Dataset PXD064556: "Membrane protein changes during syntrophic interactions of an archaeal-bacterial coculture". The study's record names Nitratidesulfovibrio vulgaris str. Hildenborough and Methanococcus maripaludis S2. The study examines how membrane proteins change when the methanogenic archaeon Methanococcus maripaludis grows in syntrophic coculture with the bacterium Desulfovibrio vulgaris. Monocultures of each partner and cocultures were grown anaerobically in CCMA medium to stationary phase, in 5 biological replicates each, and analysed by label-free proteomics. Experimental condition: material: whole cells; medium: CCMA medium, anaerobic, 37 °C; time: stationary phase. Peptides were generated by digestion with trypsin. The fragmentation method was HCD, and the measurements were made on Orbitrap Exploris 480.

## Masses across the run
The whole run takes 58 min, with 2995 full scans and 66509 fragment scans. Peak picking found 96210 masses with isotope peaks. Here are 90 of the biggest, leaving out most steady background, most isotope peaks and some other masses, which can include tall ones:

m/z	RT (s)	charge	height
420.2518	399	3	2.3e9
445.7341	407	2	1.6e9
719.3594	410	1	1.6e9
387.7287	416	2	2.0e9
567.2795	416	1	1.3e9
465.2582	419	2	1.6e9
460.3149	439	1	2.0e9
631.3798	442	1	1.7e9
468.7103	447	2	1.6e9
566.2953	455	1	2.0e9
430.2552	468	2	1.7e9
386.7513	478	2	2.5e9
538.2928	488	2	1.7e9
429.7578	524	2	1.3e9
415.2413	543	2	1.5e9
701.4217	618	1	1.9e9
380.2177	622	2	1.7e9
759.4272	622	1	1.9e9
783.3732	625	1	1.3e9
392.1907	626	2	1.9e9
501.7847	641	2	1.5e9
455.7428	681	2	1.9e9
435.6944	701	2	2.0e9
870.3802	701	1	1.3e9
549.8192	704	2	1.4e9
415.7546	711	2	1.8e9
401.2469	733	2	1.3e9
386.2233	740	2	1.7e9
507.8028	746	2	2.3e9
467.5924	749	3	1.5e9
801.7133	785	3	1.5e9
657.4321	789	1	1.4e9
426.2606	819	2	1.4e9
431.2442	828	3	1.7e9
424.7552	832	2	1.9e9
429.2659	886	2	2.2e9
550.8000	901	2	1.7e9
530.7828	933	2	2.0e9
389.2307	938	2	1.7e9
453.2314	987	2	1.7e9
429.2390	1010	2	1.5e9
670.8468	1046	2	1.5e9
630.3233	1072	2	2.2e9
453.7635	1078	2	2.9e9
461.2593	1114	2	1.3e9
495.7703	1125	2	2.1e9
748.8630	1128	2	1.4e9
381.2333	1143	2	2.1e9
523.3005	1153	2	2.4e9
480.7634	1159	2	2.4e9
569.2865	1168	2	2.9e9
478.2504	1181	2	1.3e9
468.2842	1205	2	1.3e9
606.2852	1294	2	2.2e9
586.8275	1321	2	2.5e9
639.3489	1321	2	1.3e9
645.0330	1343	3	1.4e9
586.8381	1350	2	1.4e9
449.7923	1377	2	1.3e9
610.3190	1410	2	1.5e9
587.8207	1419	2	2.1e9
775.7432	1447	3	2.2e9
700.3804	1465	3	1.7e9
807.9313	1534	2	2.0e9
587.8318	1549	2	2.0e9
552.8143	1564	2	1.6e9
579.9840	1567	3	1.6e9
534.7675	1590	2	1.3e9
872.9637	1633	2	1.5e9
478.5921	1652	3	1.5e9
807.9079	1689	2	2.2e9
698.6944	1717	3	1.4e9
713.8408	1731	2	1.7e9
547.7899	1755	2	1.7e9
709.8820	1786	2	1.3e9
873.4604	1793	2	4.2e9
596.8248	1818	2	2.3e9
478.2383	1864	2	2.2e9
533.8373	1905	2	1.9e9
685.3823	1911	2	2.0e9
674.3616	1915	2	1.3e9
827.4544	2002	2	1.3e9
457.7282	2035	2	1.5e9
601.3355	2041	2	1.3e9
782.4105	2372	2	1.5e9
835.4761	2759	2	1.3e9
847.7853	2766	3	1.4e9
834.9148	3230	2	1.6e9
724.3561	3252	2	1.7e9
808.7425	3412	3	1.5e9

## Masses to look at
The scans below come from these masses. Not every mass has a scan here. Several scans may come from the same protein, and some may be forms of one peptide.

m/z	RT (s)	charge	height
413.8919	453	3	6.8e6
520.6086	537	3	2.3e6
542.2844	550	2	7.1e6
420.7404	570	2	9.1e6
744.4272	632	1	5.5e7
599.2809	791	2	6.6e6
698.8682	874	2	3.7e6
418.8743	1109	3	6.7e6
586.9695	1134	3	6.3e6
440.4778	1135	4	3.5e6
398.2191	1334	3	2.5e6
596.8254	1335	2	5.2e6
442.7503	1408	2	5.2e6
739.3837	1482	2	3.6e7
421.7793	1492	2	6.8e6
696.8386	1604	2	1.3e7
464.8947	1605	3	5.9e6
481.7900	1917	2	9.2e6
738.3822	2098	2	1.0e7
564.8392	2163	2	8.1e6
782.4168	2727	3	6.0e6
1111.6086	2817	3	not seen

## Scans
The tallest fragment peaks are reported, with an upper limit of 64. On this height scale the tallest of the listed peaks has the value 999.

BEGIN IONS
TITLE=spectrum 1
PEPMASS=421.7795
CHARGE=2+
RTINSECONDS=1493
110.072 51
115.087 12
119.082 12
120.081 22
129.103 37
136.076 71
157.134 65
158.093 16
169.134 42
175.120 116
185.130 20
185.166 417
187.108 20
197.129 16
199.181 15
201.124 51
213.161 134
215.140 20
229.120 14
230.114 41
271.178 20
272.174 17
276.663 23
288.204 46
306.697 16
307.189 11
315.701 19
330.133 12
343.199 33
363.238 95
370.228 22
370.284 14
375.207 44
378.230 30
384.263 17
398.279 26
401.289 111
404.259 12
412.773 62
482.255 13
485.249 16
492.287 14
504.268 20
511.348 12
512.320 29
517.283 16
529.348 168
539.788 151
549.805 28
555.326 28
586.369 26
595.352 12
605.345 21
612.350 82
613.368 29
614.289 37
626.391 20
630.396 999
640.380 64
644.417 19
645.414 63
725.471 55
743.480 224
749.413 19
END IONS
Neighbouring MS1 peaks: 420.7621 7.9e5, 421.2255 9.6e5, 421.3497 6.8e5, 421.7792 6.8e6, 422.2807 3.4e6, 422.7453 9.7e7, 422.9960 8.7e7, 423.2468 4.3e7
Top hit: VLTQLLR - firm
Marked peaks:
* 158.093 = y1-NH3
* 175.120 = y1
* 185.166 = a2
* 197.129 = int LT-H2O
* 213.161 = b2
* 215.140 = int LT
* 230.114 = int TQ
* 271.178 = y2-NH3
* 288.204 = y2
* 306.697 = y5-H2O++
* 307.189 = y5-NH3++
* 315.701 = y5++
* 343.199 = int LTQ
* 363.238 = y6-H2O++
* 384.263 = y3-NH3
* 401.289 = y3
* 412.773 = prec-H2O++
* 512.320 = y4-NH3
* 529.348 = y4
* 613.368 = y5-NH3
* 630.396 = y5
* 725.471 = y6-H2O
* 743.480 = y6
Another precursor seems to contribute: KVGLLDVDVHGPSVPR (4+, m/z 422.75): y2 272.174, b4 398.279, y5 555.326, y6 612.350, b6 626.391, y7 749.413

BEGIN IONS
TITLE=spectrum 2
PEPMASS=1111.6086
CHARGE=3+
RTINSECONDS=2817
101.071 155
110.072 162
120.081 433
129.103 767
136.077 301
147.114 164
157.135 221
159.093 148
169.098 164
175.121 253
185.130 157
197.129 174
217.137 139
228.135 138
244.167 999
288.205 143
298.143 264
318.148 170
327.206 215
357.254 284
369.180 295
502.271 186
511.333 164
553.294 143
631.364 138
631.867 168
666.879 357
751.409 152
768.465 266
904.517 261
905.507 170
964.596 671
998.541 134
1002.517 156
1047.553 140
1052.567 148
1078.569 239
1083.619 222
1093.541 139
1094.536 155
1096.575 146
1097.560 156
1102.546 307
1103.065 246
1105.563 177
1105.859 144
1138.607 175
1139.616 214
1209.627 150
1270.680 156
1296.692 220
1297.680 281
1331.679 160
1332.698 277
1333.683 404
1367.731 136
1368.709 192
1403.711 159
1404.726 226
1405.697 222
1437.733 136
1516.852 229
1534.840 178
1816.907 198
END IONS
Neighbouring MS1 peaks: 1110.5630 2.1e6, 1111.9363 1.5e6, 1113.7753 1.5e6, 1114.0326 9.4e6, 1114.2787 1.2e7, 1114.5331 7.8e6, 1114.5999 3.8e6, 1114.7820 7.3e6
Top hit: none found

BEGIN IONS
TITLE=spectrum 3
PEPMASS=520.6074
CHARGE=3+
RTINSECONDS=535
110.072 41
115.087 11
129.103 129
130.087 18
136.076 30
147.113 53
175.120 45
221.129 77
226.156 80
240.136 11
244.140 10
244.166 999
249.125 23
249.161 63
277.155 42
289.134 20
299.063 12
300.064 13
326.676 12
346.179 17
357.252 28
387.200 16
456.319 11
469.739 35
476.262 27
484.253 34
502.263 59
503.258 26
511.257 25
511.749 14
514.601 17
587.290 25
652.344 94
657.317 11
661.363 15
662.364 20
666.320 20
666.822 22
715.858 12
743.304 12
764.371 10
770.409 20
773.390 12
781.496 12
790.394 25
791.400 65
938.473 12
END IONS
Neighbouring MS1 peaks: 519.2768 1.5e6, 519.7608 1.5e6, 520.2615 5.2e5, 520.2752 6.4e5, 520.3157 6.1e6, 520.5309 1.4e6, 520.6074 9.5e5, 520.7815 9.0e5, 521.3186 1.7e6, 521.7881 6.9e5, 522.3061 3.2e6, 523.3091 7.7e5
Top hit: KVGTPDTAHPAPPDR isolated at M+1 - good
Marked peaks:
* 110.072 = H immonium
* 175.120 = y1
* 326.676 = y6++
* 387.200 = y3
* 484.253 = y4
* 514.601 = prec-NH3+++
* 587.290 = y11++
* 652.344 = y6
* 657.317 = y13-H2O++
* 666.320 = y13++
* 666.822 = y13++ isotope
* 715.858 = y14++
* 770.409 = b8

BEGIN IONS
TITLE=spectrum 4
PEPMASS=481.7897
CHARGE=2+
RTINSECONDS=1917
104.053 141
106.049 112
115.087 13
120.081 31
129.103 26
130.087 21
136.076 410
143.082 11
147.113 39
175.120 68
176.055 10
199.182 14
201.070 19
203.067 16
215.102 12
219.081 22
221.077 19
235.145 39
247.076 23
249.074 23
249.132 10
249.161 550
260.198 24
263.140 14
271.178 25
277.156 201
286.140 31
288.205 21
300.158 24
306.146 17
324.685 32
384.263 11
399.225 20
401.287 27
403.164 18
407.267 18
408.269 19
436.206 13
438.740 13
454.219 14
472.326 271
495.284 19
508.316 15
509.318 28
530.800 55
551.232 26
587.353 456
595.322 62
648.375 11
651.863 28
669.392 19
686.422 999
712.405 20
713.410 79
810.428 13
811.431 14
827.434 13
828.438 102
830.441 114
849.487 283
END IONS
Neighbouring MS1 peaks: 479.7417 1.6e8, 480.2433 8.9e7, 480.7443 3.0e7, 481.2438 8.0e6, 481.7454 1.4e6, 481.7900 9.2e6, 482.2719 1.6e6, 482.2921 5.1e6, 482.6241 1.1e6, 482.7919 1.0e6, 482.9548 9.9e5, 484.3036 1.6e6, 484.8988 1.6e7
Top hit: LYVDALLR - firm
Marked peaks:
* 136.076 = Y immonium
* 175.120 = y1
* 215.102 = int VD
* 235.145 = int YV-CO
* 249.161 = a2
* 263.140 = int YV
* 271.178 = y2-NH3
* 277.156 = b2
* 286.140 = int VDA
* 288.205 = y2
* 300.158 = int DAL
* 384.263 = y3-NH3
* 399.225 = int VDAL
* 401.287 = y3
* 472.326 = y4
* 587.353 = y5
* 669.392 = y6-NH3
* 686.422 = y6
* 849.487 = y7

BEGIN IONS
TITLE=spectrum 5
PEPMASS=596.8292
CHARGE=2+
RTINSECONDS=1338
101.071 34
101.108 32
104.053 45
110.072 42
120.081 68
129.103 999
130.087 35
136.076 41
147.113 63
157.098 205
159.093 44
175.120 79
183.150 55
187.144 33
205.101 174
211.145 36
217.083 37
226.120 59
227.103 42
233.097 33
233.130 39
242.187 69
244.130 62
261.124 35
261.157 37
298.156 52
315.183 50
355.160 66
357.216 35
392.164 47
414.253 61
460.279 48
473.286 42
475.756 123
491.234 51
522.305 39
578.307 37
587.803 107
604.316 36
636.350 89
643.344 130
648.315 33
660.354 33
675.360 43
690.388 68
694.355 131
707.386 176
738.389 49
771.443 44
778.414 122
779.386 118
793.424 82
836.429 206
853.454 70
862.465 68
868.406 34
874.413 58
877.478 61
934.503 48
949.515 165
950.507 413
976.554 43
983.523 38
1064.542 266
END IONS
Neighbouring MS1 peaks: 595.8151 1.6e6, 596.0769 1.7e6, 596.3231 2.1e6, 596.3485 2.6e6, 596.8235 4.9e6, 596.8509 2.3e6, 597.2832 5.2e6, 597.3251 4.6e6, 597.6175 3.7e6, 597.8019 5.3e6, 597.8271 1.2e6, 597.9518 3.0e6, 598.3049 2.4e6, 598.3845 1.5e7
Top hit: KDIEAYLNAR - good
Marked peaks:
* 101.108 = a1
* 136.076 = Y immonium
* 175.120 = y1
* 226.120 = b2-H2O
* 227.103 = b2-NH3
* 244.130 = b2
* 357.216 = b3
* 473.286 = y4
* 636.350 = y5
* 707.386 = y6
* 836.429 = y7
* 949.515 = y8
* 1064.542 = y9

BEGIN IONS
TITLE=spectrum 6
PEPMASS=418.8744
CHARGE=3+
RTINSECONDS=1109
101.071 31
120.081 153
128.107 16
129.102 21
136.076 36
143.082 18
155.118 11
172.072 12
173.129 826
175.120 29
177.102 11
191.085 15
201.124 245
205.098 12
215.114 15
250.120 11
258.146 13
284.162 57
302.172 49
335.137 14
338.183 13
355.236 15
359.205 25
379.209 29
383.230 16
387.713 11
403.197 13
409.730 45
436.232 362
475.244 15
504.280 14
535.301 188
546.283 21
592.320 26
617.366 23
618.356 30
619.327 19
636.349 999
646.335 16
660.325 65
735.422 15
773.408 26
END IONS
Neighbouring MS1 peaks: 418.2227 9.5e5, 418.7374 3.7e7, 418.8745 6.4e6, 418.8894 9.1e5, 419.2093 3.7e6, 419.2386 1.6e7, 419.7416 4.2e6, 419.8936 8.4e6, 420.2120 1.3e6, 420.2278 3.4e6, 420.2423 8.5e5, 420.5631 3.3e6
Top hit: FGNYINAHYR - good
Marked peaks:
* 120.081 = F immonium
* 136.076 = Y immonium
* 175.120 = y1
* 177.102 = a2
* 205.098 = b2
* 338.183 = y2
* 475.244 = y3
* 546.283 = y4
* 660.325 = y5
* 773.408 = y6
Another precursor seems to contribute: TVTVGFGR (2+, m/z 418.74): b2 201.124, b3 302.172, y3 379.209, y4 436.232, y5 535.301, y6 636.349, y7 735.422

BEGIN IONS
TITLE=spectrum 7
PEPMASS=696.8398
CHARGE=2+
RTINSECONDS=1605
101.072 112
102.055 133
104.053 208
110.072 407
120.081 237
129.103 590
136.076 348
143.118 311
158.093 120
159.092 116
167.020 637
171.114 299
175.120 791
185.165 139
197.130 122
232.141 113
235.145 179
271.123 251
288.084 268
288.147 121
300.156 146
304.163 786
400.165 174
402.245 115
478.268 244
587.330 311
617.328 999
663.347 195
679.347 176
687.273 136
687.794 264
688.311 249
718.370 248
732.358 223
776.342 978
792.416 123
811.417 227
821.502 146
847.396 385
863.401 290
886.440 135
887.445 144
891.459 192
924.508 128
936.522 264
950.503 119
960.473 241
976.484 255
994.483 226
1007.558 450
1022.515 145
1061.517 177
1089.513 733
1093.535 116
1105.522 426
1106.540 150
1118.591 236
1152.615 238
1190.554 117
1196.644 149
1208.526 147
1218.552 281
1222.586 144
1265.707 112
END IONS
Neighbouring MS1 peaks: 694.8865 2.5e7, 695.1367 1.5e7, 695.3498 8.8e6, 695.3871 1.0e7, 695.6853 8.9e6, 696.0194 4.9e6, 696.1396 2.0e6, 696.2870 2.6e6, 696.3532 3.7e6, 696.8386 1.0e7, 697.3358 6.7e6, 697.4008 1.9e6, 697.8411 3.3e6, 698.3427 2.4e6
Top hit: MRELMDALEER - firm
Marked peaks:
* 102.055 = E immonium
* 104.053 = M immonium
* 158.093 = y1-NH3
* 175.120 = y1
* 271.123 = b2-NH3
* 288.147 = b2
* 300.156 = y5-H2O++
* 304.163 = y2
* 400.165 = b3-NH3
* 617.328 = y5
* 732.358 = y6
* 776.342 = b6
* 847.396 = b7
* 863.401 = y7
* 960.473 = b8
* 976.484 = y8
* 1061.517 = a9
* 1089.513 = b9
* 1105.522 = y9
* 1190.554 = a10
* 1218.552 = b10

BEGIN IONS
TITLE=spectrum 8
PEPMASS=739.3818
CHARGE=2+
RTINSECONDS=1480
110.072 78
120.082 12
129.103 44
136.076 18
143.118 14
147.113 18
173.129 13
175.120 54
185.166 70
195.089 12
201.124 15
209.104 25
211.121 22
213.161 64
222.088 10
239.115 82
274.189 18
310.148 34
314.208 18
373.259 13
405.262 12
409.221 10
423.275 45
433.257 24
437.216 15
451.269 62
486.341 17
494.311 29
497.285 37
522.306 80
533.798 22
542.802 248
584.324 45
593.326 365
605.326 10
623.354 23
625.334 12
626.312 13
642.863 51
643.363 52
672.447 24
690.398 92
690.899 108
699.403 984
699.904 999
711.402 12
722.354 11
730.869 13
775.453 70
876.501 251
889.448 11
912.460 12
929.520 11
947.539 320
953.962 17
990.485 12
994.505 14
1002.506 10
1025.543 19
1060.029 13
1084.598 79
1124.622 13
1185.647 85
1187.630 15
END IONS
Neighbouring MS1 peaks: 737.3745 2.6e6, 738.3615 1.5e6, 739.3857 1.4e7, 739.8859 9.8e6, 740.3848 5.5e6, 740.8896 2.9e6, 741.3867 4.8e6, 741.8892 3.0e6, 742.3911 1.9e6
Top hit: SIVGMTAETADQVR - speculative
Marked peaks:
* 173.129 = a2
* 175.120 = y1
* 201.124 = b2
* 274.189 = y2
* 889.448 = y8
* 990.485 = y9

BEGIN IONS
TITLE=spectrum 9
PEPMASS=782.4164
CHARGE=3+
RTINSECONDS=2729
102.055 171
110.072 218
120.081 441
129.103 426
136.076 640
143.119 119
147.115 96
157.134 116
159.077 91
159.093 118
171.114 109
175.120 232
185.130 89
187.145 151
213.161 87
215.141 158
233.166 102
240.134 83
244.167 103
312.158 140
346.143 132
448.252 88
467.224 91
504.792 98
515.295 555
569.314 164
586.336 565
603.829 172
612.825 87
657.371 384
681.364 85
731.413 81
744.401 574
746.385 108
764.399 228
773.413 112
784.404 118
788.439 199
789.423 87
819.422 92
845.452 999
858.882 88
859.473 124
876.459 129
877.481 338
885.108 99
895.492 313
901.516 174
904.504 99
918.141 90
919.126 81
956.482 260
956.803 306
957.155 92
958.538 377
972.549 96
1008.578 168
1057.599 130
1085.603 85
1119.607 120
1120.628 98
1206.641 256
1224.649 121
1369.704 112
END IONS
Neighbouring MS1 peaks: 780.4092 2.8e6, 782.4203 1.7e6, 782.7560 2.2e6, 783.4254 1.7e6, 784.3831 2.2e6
Top hit: ETHVLTTIIESYITSAAPVGSR - good
Marked peaks:
* 102.055 = a1
* 110.072 = H immonium
* 136.076 = Y immonium
* 159.077 = int SA
* 175.120 = y1
* 187.145 = int LT-CO
* 213.161 = int VL
* 215.141 = int LT
* 240.134 = int AAP
* 448.252 = b8++
* 467.224 = b4
* 504.792 = b9++
* 515.295 = y5
* 569.314 = b10++
* 586.336 = y6
* 603.829 = b11-H2O++
* 612.825 = b11++
* 657.371 = y7
* 681.364 = b6
* 744.401 = y8
* 764.399 = b7-H2O
* 773.413 = y15-H2O++
* 845.452 = y9
* 877.481 = b8-H2O
* 895.492 = b8
* 958.538 = y10
* 1008.578 = b9
* 1119.607 = b10-H2O
* 1206.641 = b11-H2O
* 1224.649 = b11
* 1369.704 = b12-H2O

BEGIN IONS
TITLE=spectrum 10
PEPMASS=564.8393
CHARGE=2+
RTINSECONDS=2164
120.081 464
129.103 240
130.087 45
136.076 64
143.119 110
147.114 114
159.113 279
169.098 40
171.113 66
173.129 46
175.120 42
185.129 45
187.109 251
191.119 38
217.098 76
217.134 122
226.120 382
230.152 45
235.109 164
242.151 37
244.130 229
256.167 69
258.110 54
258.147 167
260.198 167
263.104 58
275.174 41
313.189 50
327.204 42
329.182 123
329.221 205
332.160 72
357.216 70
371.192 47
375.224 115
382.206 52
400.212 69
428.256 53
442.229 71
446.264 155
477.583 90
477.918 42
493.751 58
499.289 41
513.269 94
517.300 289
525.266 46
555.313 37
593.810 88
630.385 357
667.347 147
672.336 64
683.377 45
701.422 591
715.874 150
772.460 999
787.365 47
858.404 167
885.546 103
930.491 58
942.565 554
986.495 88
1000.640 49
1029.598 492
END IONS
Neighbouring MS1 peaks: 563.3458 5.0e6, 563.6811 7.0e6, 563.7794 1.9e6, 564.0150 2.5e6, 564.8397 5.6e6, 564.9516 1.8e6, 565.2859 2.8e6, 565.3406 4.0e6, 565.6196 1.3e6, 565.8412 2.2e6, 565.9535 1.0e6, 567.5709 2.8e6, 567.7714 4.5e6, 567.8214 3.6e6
Top hit: VSGLAALAADLK - firm
Marked peaks:
* 129.103 = y1-H2O
* 130.087 = y1-NH3
* 143.119 = int GL-CO
* 147.114 = y1
* 159.113 = a2
* 169.098 = b2-H2O
* 171.113 = int GL
* 185.129 = int LA
* 187.109 = b2
* 226.120 = b3-H2O
* 242.151 = int GLA
* 244.130 = b3
* 256.167 = int LAA
* 258.110 = int AAD
* 258.147 = int SGL
* 260.198 = y2
* 313.189 = int GLAA
* 327.204 = int AALA
* 329.182 = int SGLA
* 329.221 = a4
* 357.216 = b4
* 371.192 = int LAAD
* 375.224 = y3
* 428.256 = b5
* 446.264 = y4
* 499.289 = b6
* 517.300 = y5
* 630.385 = y6
* 701.422 = y7
* 772.460 = y8
* 885.546 = y9
* 942.565 = y10
* 1029.598 = y11

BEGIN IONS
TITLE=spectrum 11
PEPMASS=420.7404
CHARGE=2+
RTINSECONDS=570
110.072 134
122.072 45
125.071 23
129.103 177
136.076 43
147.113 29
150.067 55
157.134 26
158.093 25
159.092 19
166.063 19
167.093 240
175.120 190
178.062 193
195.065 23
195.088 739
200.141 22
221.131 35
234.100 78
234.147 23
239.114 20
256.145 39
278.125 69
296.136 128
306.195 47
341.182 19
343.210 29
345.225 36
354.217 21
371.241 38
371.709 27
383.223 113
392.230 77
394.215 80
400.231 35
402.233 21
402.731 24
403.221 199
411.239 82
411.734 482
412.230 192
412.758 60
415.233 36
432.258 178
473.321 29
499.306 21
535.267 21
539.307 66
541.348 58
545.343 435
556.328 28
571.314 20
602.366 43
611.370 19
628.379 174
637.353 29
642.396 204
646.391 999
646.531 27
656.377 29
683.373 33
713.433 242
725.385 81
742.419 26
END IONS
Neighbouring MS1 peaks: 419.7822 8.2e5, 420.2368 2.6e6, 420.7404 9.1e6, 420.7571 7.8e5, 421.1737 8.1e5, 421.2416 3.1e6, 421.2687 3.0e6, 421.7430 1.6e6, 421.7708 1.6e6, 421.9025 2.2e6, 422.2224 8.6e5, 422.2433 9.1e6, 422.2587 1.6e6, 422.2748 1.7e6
Top hit: GHTLSGIR - firm
Marked peaks:
* 110.072 = H immonium
* 158.093 = y1-NH3
* 167.093 = a2
* 175.120 = y1
* 195.088 = b2
* 239.114 = int HT
* 278.125 = b3-H2O
* 296.136 = b3
* 345.225 = y3
* 383.223 = y7-H2O++
* 392.230 = y7++
* 411.734 = prec-H2O++
* 412.230 = prec-NH3++
* 415.233 = y4-NH3
* 432.258 = y4
* 535.267 = b6-H2O
* 545.343 = y5
* 628.379 = y6-H2O
* 646.391 = y6

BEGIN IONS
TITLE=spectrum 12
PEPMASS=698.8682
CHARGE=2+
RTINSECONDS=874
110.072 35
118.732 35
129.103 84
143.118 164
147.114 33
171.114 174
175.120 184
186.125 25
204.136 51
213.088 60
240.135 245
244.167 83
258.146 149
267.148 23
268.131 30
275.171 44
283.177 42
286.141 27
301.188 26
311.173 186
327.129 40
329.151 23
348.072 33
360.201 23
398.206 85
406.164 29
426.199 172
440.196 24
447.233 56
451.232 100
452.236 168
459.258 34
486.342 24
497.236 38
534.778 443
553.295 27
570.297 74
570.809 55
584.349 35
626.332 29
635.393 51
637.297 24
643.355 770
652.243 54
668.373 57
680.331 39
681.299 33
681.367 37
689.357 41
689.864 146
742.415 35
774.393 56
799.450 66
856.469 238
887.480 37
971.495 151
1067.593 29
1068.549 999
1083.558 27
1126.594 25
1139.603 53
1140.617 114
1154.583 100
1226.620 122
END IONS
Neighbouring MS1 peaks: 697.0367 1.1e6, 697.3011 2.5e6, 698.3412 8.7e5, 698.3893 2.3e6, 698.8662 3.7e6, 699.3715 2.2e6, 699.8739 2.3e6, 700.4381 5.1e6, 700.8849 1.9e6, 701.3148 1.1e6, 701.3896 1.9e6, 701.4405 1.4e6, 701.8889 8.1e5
Top hit: AVSAPDGGVPVSGQR - firm
Marked peaks:
* 143.118 = a2
* 171.114 = b2
* 175.120 = y1
* 213.088 = int PD
* 240.135 = b3-H2O
* 258.146 = b3
* 311.173 = b4-H2O
* 327.129 = int PDGG
* 360.201 = y3
* 426.199 = int PDGGV
* 447.233 = y4
* 534.778 = y11++
* 570.297 = y12++
* 626.332 = y6-NH3
* 637.297 = b8-H2O
* 643.355 = y6
* 689.864 = prec-H2O++
* 799.450 = y8
* 856.469 = y9
* 971.495 = y10
* 1068.549 = y11
* 1226.620 = y13

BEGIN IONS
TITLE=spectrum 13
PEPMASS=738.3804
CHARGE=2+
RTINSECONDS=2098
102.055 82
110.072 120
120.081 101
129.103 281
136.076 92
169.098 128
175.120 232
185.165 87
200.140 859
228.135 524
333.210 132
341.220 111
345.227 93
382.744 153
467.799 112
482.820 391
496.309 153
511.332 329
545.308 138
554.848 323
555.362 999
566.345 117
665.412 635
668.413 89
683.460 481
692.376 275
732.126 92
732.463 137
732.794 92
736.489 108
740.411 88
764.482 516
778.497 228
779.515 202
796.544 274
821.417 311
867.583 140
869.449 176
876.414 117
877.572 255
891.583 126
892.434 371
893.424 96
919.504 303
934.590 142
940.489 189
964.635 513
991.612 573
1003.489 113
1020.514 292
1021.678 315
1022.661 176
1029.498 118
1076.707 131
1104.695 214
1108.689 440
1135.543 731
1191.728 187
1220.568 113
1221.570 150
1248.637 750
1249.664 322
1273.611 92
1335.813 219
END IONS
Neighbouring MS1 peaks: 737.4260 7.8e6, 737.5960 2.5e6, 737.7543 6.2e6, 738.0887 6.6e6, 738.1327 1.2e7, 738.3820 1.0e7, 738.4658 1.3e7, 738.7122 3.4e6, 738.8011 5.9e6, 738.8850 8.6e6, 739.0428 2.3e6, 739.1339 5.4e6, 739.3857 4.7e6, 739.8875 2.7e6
Top hit: NILDQAEFAELGR - firm
Marked peaks:
* 102.055 = E immonium
* 120.081 = F immonium
* 175.120 = y1
* 200.140 = a2
* 228.135 = b2
* 341.220 = b3
* 345.227 = y3
* 545.308 = y5
* 692.376 = y6
* 821.417 = y7
* 1003.489 = y9-NH3
* 1020.514 = y9
* 1135.543 = y10
* 1248.637 = y11
Another precursor seems to contribute: RPLLANVIGGLSGPAIKPVALR (3+, m/z 738.13): y5 555.362, b6 665.412, y6 683.460, b7 764.482, y7 796.544, y8 867.583, b9 934.590, y9 964.635, b10 991.612, b11 1104.695, y11 1108.689, b12 1191.728, y14 1335.813

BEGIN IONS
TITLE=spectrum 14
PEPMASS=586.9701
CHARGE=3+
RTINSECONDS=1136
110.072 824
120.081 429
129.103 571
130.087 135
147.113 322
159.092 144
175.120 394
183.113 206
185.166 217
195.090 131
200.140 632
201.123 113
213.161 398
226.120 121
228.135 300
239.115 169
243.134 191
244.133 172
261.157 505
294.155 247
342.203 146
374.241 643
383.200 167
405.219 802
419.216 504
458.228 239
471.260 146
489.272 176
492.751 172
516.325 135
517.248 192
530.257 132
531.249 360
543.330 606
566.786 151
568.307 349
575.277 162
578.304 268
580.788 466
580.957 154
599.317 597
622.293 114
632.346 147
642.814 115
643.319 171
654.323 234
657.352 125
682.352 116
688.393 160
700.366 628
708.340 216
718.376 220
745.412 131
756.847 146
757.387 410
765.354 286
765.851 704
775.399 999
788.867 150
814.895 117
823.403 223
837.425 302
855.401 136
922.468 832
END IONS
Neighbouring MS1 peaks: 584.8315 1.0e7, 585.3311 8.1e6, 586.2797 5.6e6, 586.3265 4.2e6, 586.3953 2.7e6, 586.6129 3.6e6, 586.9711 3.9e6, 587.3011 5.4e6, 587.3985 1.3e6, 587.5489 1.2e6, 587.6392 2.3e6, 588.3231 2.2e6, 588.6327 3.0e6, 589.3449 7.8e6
Top hit: LVRDDTHFGSDELVR - firm
Marked peaks:
* 110.072 = H immonium
* 120.081 = F immonium
* 175.120 = y1
* 185.166 = a2
* 213.161 = b2
* 239.115 = int TH
* 243.134 = int EL
* 342.203 = int ELV
* 419.216 = b7++
* 492.751 = b8++
* 580.788 = y10++
* 580.957 = prec-H2O+++
* 599.317 = b5
* 622.293 = b11++
* 682.352 = b6-H2O
* 700.366 = b6
* 718.376 = y6
* 757.387 = y7-H2O
* 765.354 = y13-NH3++
* 775.399 = y7
* 814.895 = y14-NH3++
* 823.403 = y14++
* 837.425 = b7
* 922.468 = y8

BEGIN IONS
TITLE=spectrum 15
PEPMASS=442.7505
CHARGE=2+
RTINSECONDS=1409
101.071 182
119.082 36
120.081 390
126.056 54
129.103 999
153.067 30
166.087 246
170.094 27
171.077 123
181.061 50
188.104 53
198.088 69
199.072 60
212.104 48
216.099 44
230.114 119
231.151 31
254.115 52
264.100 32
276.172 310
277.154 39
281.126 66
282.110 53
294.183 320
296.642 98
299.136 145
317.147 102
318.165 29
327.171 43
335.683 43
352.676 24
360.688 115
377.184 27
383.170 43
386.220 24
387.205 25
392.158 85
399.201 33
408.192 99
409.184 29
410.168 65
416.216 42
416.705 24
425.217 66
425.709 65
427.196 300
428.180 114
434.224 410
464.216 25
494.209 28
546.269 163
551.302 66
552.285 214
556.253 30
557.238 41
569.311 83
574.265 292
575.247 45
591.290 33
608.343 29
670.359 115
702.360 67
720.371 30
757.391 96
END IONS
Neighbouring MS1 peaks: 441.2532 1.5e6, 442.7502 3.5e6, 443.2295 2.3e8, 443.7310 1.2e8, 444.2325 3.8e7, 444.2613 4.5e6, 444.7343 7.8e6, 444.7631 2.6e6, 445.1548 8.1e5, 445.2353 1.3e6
Top hit: not identified
Seems to contain ions of: QSTQFKF (2+, m/z 443.23): y1 166.087, b2 216.099, y2 294.183, b3 317.147, y4 569.311, y5 670.359, b6 720.371, y6 757.391

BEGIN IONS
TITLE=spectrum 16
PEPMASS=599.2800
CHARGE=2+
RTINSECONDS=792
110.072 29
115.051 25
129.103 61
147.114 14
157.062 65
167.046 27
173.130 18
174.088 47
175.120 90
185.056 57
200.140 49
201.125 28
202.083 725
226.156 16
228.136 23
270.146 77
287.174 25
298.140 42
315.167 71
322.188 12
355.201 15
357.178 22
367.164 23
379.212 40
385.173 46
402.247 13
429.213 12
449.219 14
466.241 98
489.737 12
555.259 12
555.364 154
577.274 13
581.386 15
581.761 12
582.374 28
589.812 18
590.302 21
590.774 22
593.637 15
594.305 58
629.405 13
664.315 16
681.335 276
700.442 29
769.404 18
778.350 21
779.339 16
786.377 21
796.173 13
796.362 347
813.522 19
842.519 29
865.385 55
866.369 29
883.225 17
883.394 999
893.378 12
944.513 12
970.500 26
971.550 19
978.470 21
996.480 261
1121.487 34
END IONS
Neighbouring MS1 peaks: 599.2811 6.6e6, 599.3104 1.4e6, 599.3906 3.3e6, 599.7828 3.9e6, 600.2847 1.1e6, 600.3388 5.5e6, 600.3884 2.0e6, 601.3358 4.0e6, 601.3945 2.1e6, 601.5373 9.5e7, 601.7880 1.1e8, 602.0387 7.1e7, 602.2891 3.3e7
Top hit: SNISDSQSGFR - firm
Marked peaks:
* 173.130 = int IS-CO
* 174.088 = a2
* 175.120 = y1
* 185.056 = b2-NH3
* 200.140 = int NI-CO
* 201.125 = int IS
* 202.083 = b2
* 228.136 = int NI
* 287.174 = a3
* 298.140 = b3-NH3
* 315.167 = b3
* 322.188 = y2
* 379.212 = y3
* 385.173 = b4-NH3
* 449.219 = y4-NH3
* 466.241 = y4
* 489.737 = y9-H2O++
* 577.274 = y5-NH3
* 590.774 = prec-NH3++
* 594.305 = y5
* 664.315 = y6-NH3
* 681.335 = y6
* 778.350 = y7-H2O
* 779.339 = y7-NH3
* 796.362 = y7
* 865.385 = y8-H2O
* 866.369 = y8-NH3
* 883.394 = y8
* 978.470 = y9-H2O
* 996.480 = y9

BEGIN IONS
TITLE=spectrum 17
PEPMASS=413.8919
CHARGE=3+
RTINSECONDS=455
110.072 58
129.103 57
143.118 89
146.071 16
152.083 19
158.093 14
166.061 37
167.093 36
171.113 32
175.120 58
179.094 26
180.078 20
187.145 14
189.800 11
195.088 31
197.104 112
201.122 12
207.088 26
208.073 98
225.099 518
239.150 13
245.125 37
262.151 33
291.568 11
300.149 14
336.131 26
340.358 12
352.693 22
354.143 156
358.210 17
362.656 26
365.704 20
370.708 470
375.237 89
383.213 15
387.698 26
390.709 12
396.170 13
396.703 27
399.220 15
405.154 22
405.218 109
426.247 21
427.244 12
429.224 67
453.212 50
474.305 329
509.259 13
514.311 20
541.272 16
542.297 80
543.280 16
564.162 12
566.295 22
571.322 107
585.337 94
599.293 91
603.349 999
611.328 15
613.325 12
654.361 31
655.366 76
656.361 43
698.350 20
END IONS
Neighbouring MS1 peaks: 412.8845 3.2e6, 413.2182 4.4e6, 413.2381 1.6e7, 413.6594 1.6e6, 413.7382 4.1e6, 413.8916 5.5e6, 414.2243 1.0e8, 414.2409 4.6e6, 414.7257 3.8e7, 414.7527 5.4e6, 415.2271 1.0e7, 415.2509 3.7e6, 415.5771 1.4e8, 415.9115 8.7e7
Top hit: RASNLVSEHAR - good
Marked peaks:
* 110.072 = H immonium
* 158.093 = b3++
* 175.120 = y1
* 300.149 = y5++
* 383.213 = y3
* 429.224 = b4
* 514.311 = a5
* 542.297 = b5
* 599.293 = y5
* 698.350 = y6
Another precursor seems to contribute: SHEVLSR (2+, m/z 414.22): b2 225.099, y2 262.151, b3 354.143, y3 375.237, b4 453.212, y4 474.305, b5 566.295, y5 603.349

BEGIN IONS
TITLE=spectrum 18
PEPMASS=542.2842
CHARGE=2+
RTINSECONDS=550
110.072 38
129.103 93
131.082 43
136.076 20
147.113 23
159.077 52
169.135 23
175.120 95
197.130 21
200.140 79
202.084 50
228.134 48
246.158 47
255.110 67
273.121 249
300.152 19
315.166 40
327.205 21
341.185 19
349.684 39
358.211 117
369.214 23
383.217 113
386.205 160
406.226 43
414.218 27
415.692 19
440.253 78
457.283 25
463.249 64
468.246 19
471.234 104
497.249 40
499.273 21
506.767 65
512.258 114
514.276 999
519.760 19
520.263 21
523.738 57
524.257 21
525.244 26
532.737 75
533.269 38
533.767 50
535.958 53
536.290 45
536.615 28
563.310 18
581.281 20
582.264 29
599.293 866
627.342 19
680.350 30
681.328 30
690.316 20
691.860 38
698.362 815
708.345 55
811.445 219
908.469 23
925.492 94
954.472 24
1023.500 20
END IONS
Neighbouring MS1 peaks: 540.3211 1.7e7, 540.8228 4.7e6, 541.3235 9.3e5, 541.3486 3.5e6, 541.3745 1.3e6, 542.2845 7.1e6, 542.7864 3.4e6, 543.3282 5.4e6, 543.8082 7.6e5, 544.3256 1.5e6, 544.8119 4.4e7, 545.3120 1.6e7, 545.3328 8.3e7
Relative to scan 17, this peptide measures about 156.10 Da lighter. Recurring here: scan 17's y1, y3, y5, y5++ and y6. Moved by the same mass: that scan's b4 to 273.121 (b3 here), b5 to 386.205 (b4 here).
Top hit: ASNLVSEHAR - firm
Marked peaks:
* 110.072 = H immonium
* 131.082 = a2
* 159.077 = b2
* 175.120 = y1
* 200.140 = int NL-CO
* 202.084 = int SN
* 228.134 = int NL
* 246.158 = y2
* 255.110 = b3-H2O
* 273.121 = b3
* 300.152 = y5++
* 315.166 = int SNL
* 327.205 = int NLV
* 349.684 = y6++
* 358.211 = a4
* 383.217 = y3
* 386.205 = b4
* 406.226 = y7++
* 463.249 = y8++
* 468.246 = b5-NH3
* 506.767 = y9++
* 512.258 = y4
* 533.767 = prec-NH3++
* 581.281 = y5-H2O
* 582.264 = y5-NH3
* 599.293 = y5
* 680.350 = y6-H2O
* 681.328 = y6-NH3
* 698.362 = y6
* 811.445 = y7
* 908.469 = y8-NH3
* 925.492 = y8

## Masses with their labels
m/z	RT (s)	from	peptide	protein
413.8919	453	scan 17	RASNLVSEHAR	hrcA
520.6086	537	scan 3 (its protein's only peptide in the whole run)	KVGTPDTAHPAPPDR isolated at M+1	ABC transporter, ATP-binding protein (Q728W1) (rests on one peptide)
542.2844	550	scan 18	ASNLVSEHAR	hrcA
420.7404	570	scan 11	GHTLSGIR	hrcA
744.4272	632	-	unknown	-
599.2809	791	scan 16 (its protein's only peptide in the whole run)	SNISDSQSGFR	Glycosyl transferase, family 2 (Q6M0B2) (rests on one peptide)
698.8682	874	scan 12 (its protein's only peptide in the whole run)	AVSAPDGGVPVSGQR	ABC transporter, ATP-binding protein (Q728W1) (rests on one peptide)
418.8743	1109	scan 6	FGNYINAHYR	hrcA
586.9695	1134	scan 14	LVRDDTHFGSDELVR	hrcA
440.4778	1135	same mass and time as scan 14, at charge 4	LVRDDTHFGSDELVR	hrcA
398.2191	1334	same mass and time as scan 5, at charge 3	KDIEAYLNAR	Radical SAM domain protein (Q72FB4)
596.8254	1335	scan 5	KDIEAYLNAR	Radical SAM domain protein (Q72FB4)
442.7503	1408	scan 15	unknown	-
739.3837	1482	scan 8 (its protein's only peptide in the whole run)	SIVGMTAETADQVR (only a guess)	Methyl-accepting chemotaxis sensory transducer (A0A0H3AAC1), if the peptide is right (rests on one peptide)
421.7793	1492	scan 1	VLTQLLR	hrcA
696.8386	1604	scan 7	MRELMDALEER	hrcA
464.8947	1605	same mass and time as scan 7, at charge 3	MRELMDALEER	hrcA
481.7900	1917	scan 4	LYVDALLR	hrcA
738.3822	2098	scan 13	NILDQAEFAELGR	hrcA
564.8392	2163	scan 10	VSGLAALAADLK	Radical SAM domain protein (Q72FB4)
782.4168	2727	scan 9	ETHVLTTIIESYITSAAPVGSR	hrcA
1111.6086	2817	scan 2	unknown	-

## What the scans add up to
- Scans 1, 4, 6, 7, 9, 11, 13, 14, 17 and 18: 10 peptides of Heat-inducible transcription repressor HrcA (hrcA, Q72DW6, Nitratidesulfovibrio vulgaris). These scans cover residues 8-29, 75-82, 111-121, 164-196, 241-264 and 343-349 of its 355 residues.
- Scans 3 and 12: 2 peptides of ABC transporter, ATP-binding protein (DVU_2491, Q728W1, Nitratidesulfovibrio vulgaris). These scans cover residues 72-86 and 345-359 of its 632 residues.
- Scans 5 and 10: 2 peptides of Radical SAM domain protein (DVU_0300, Q72FB4, Nitratidesulfovibrio vulgaris). These scans cover residues 57-66 and 83-94 of its 245 residues.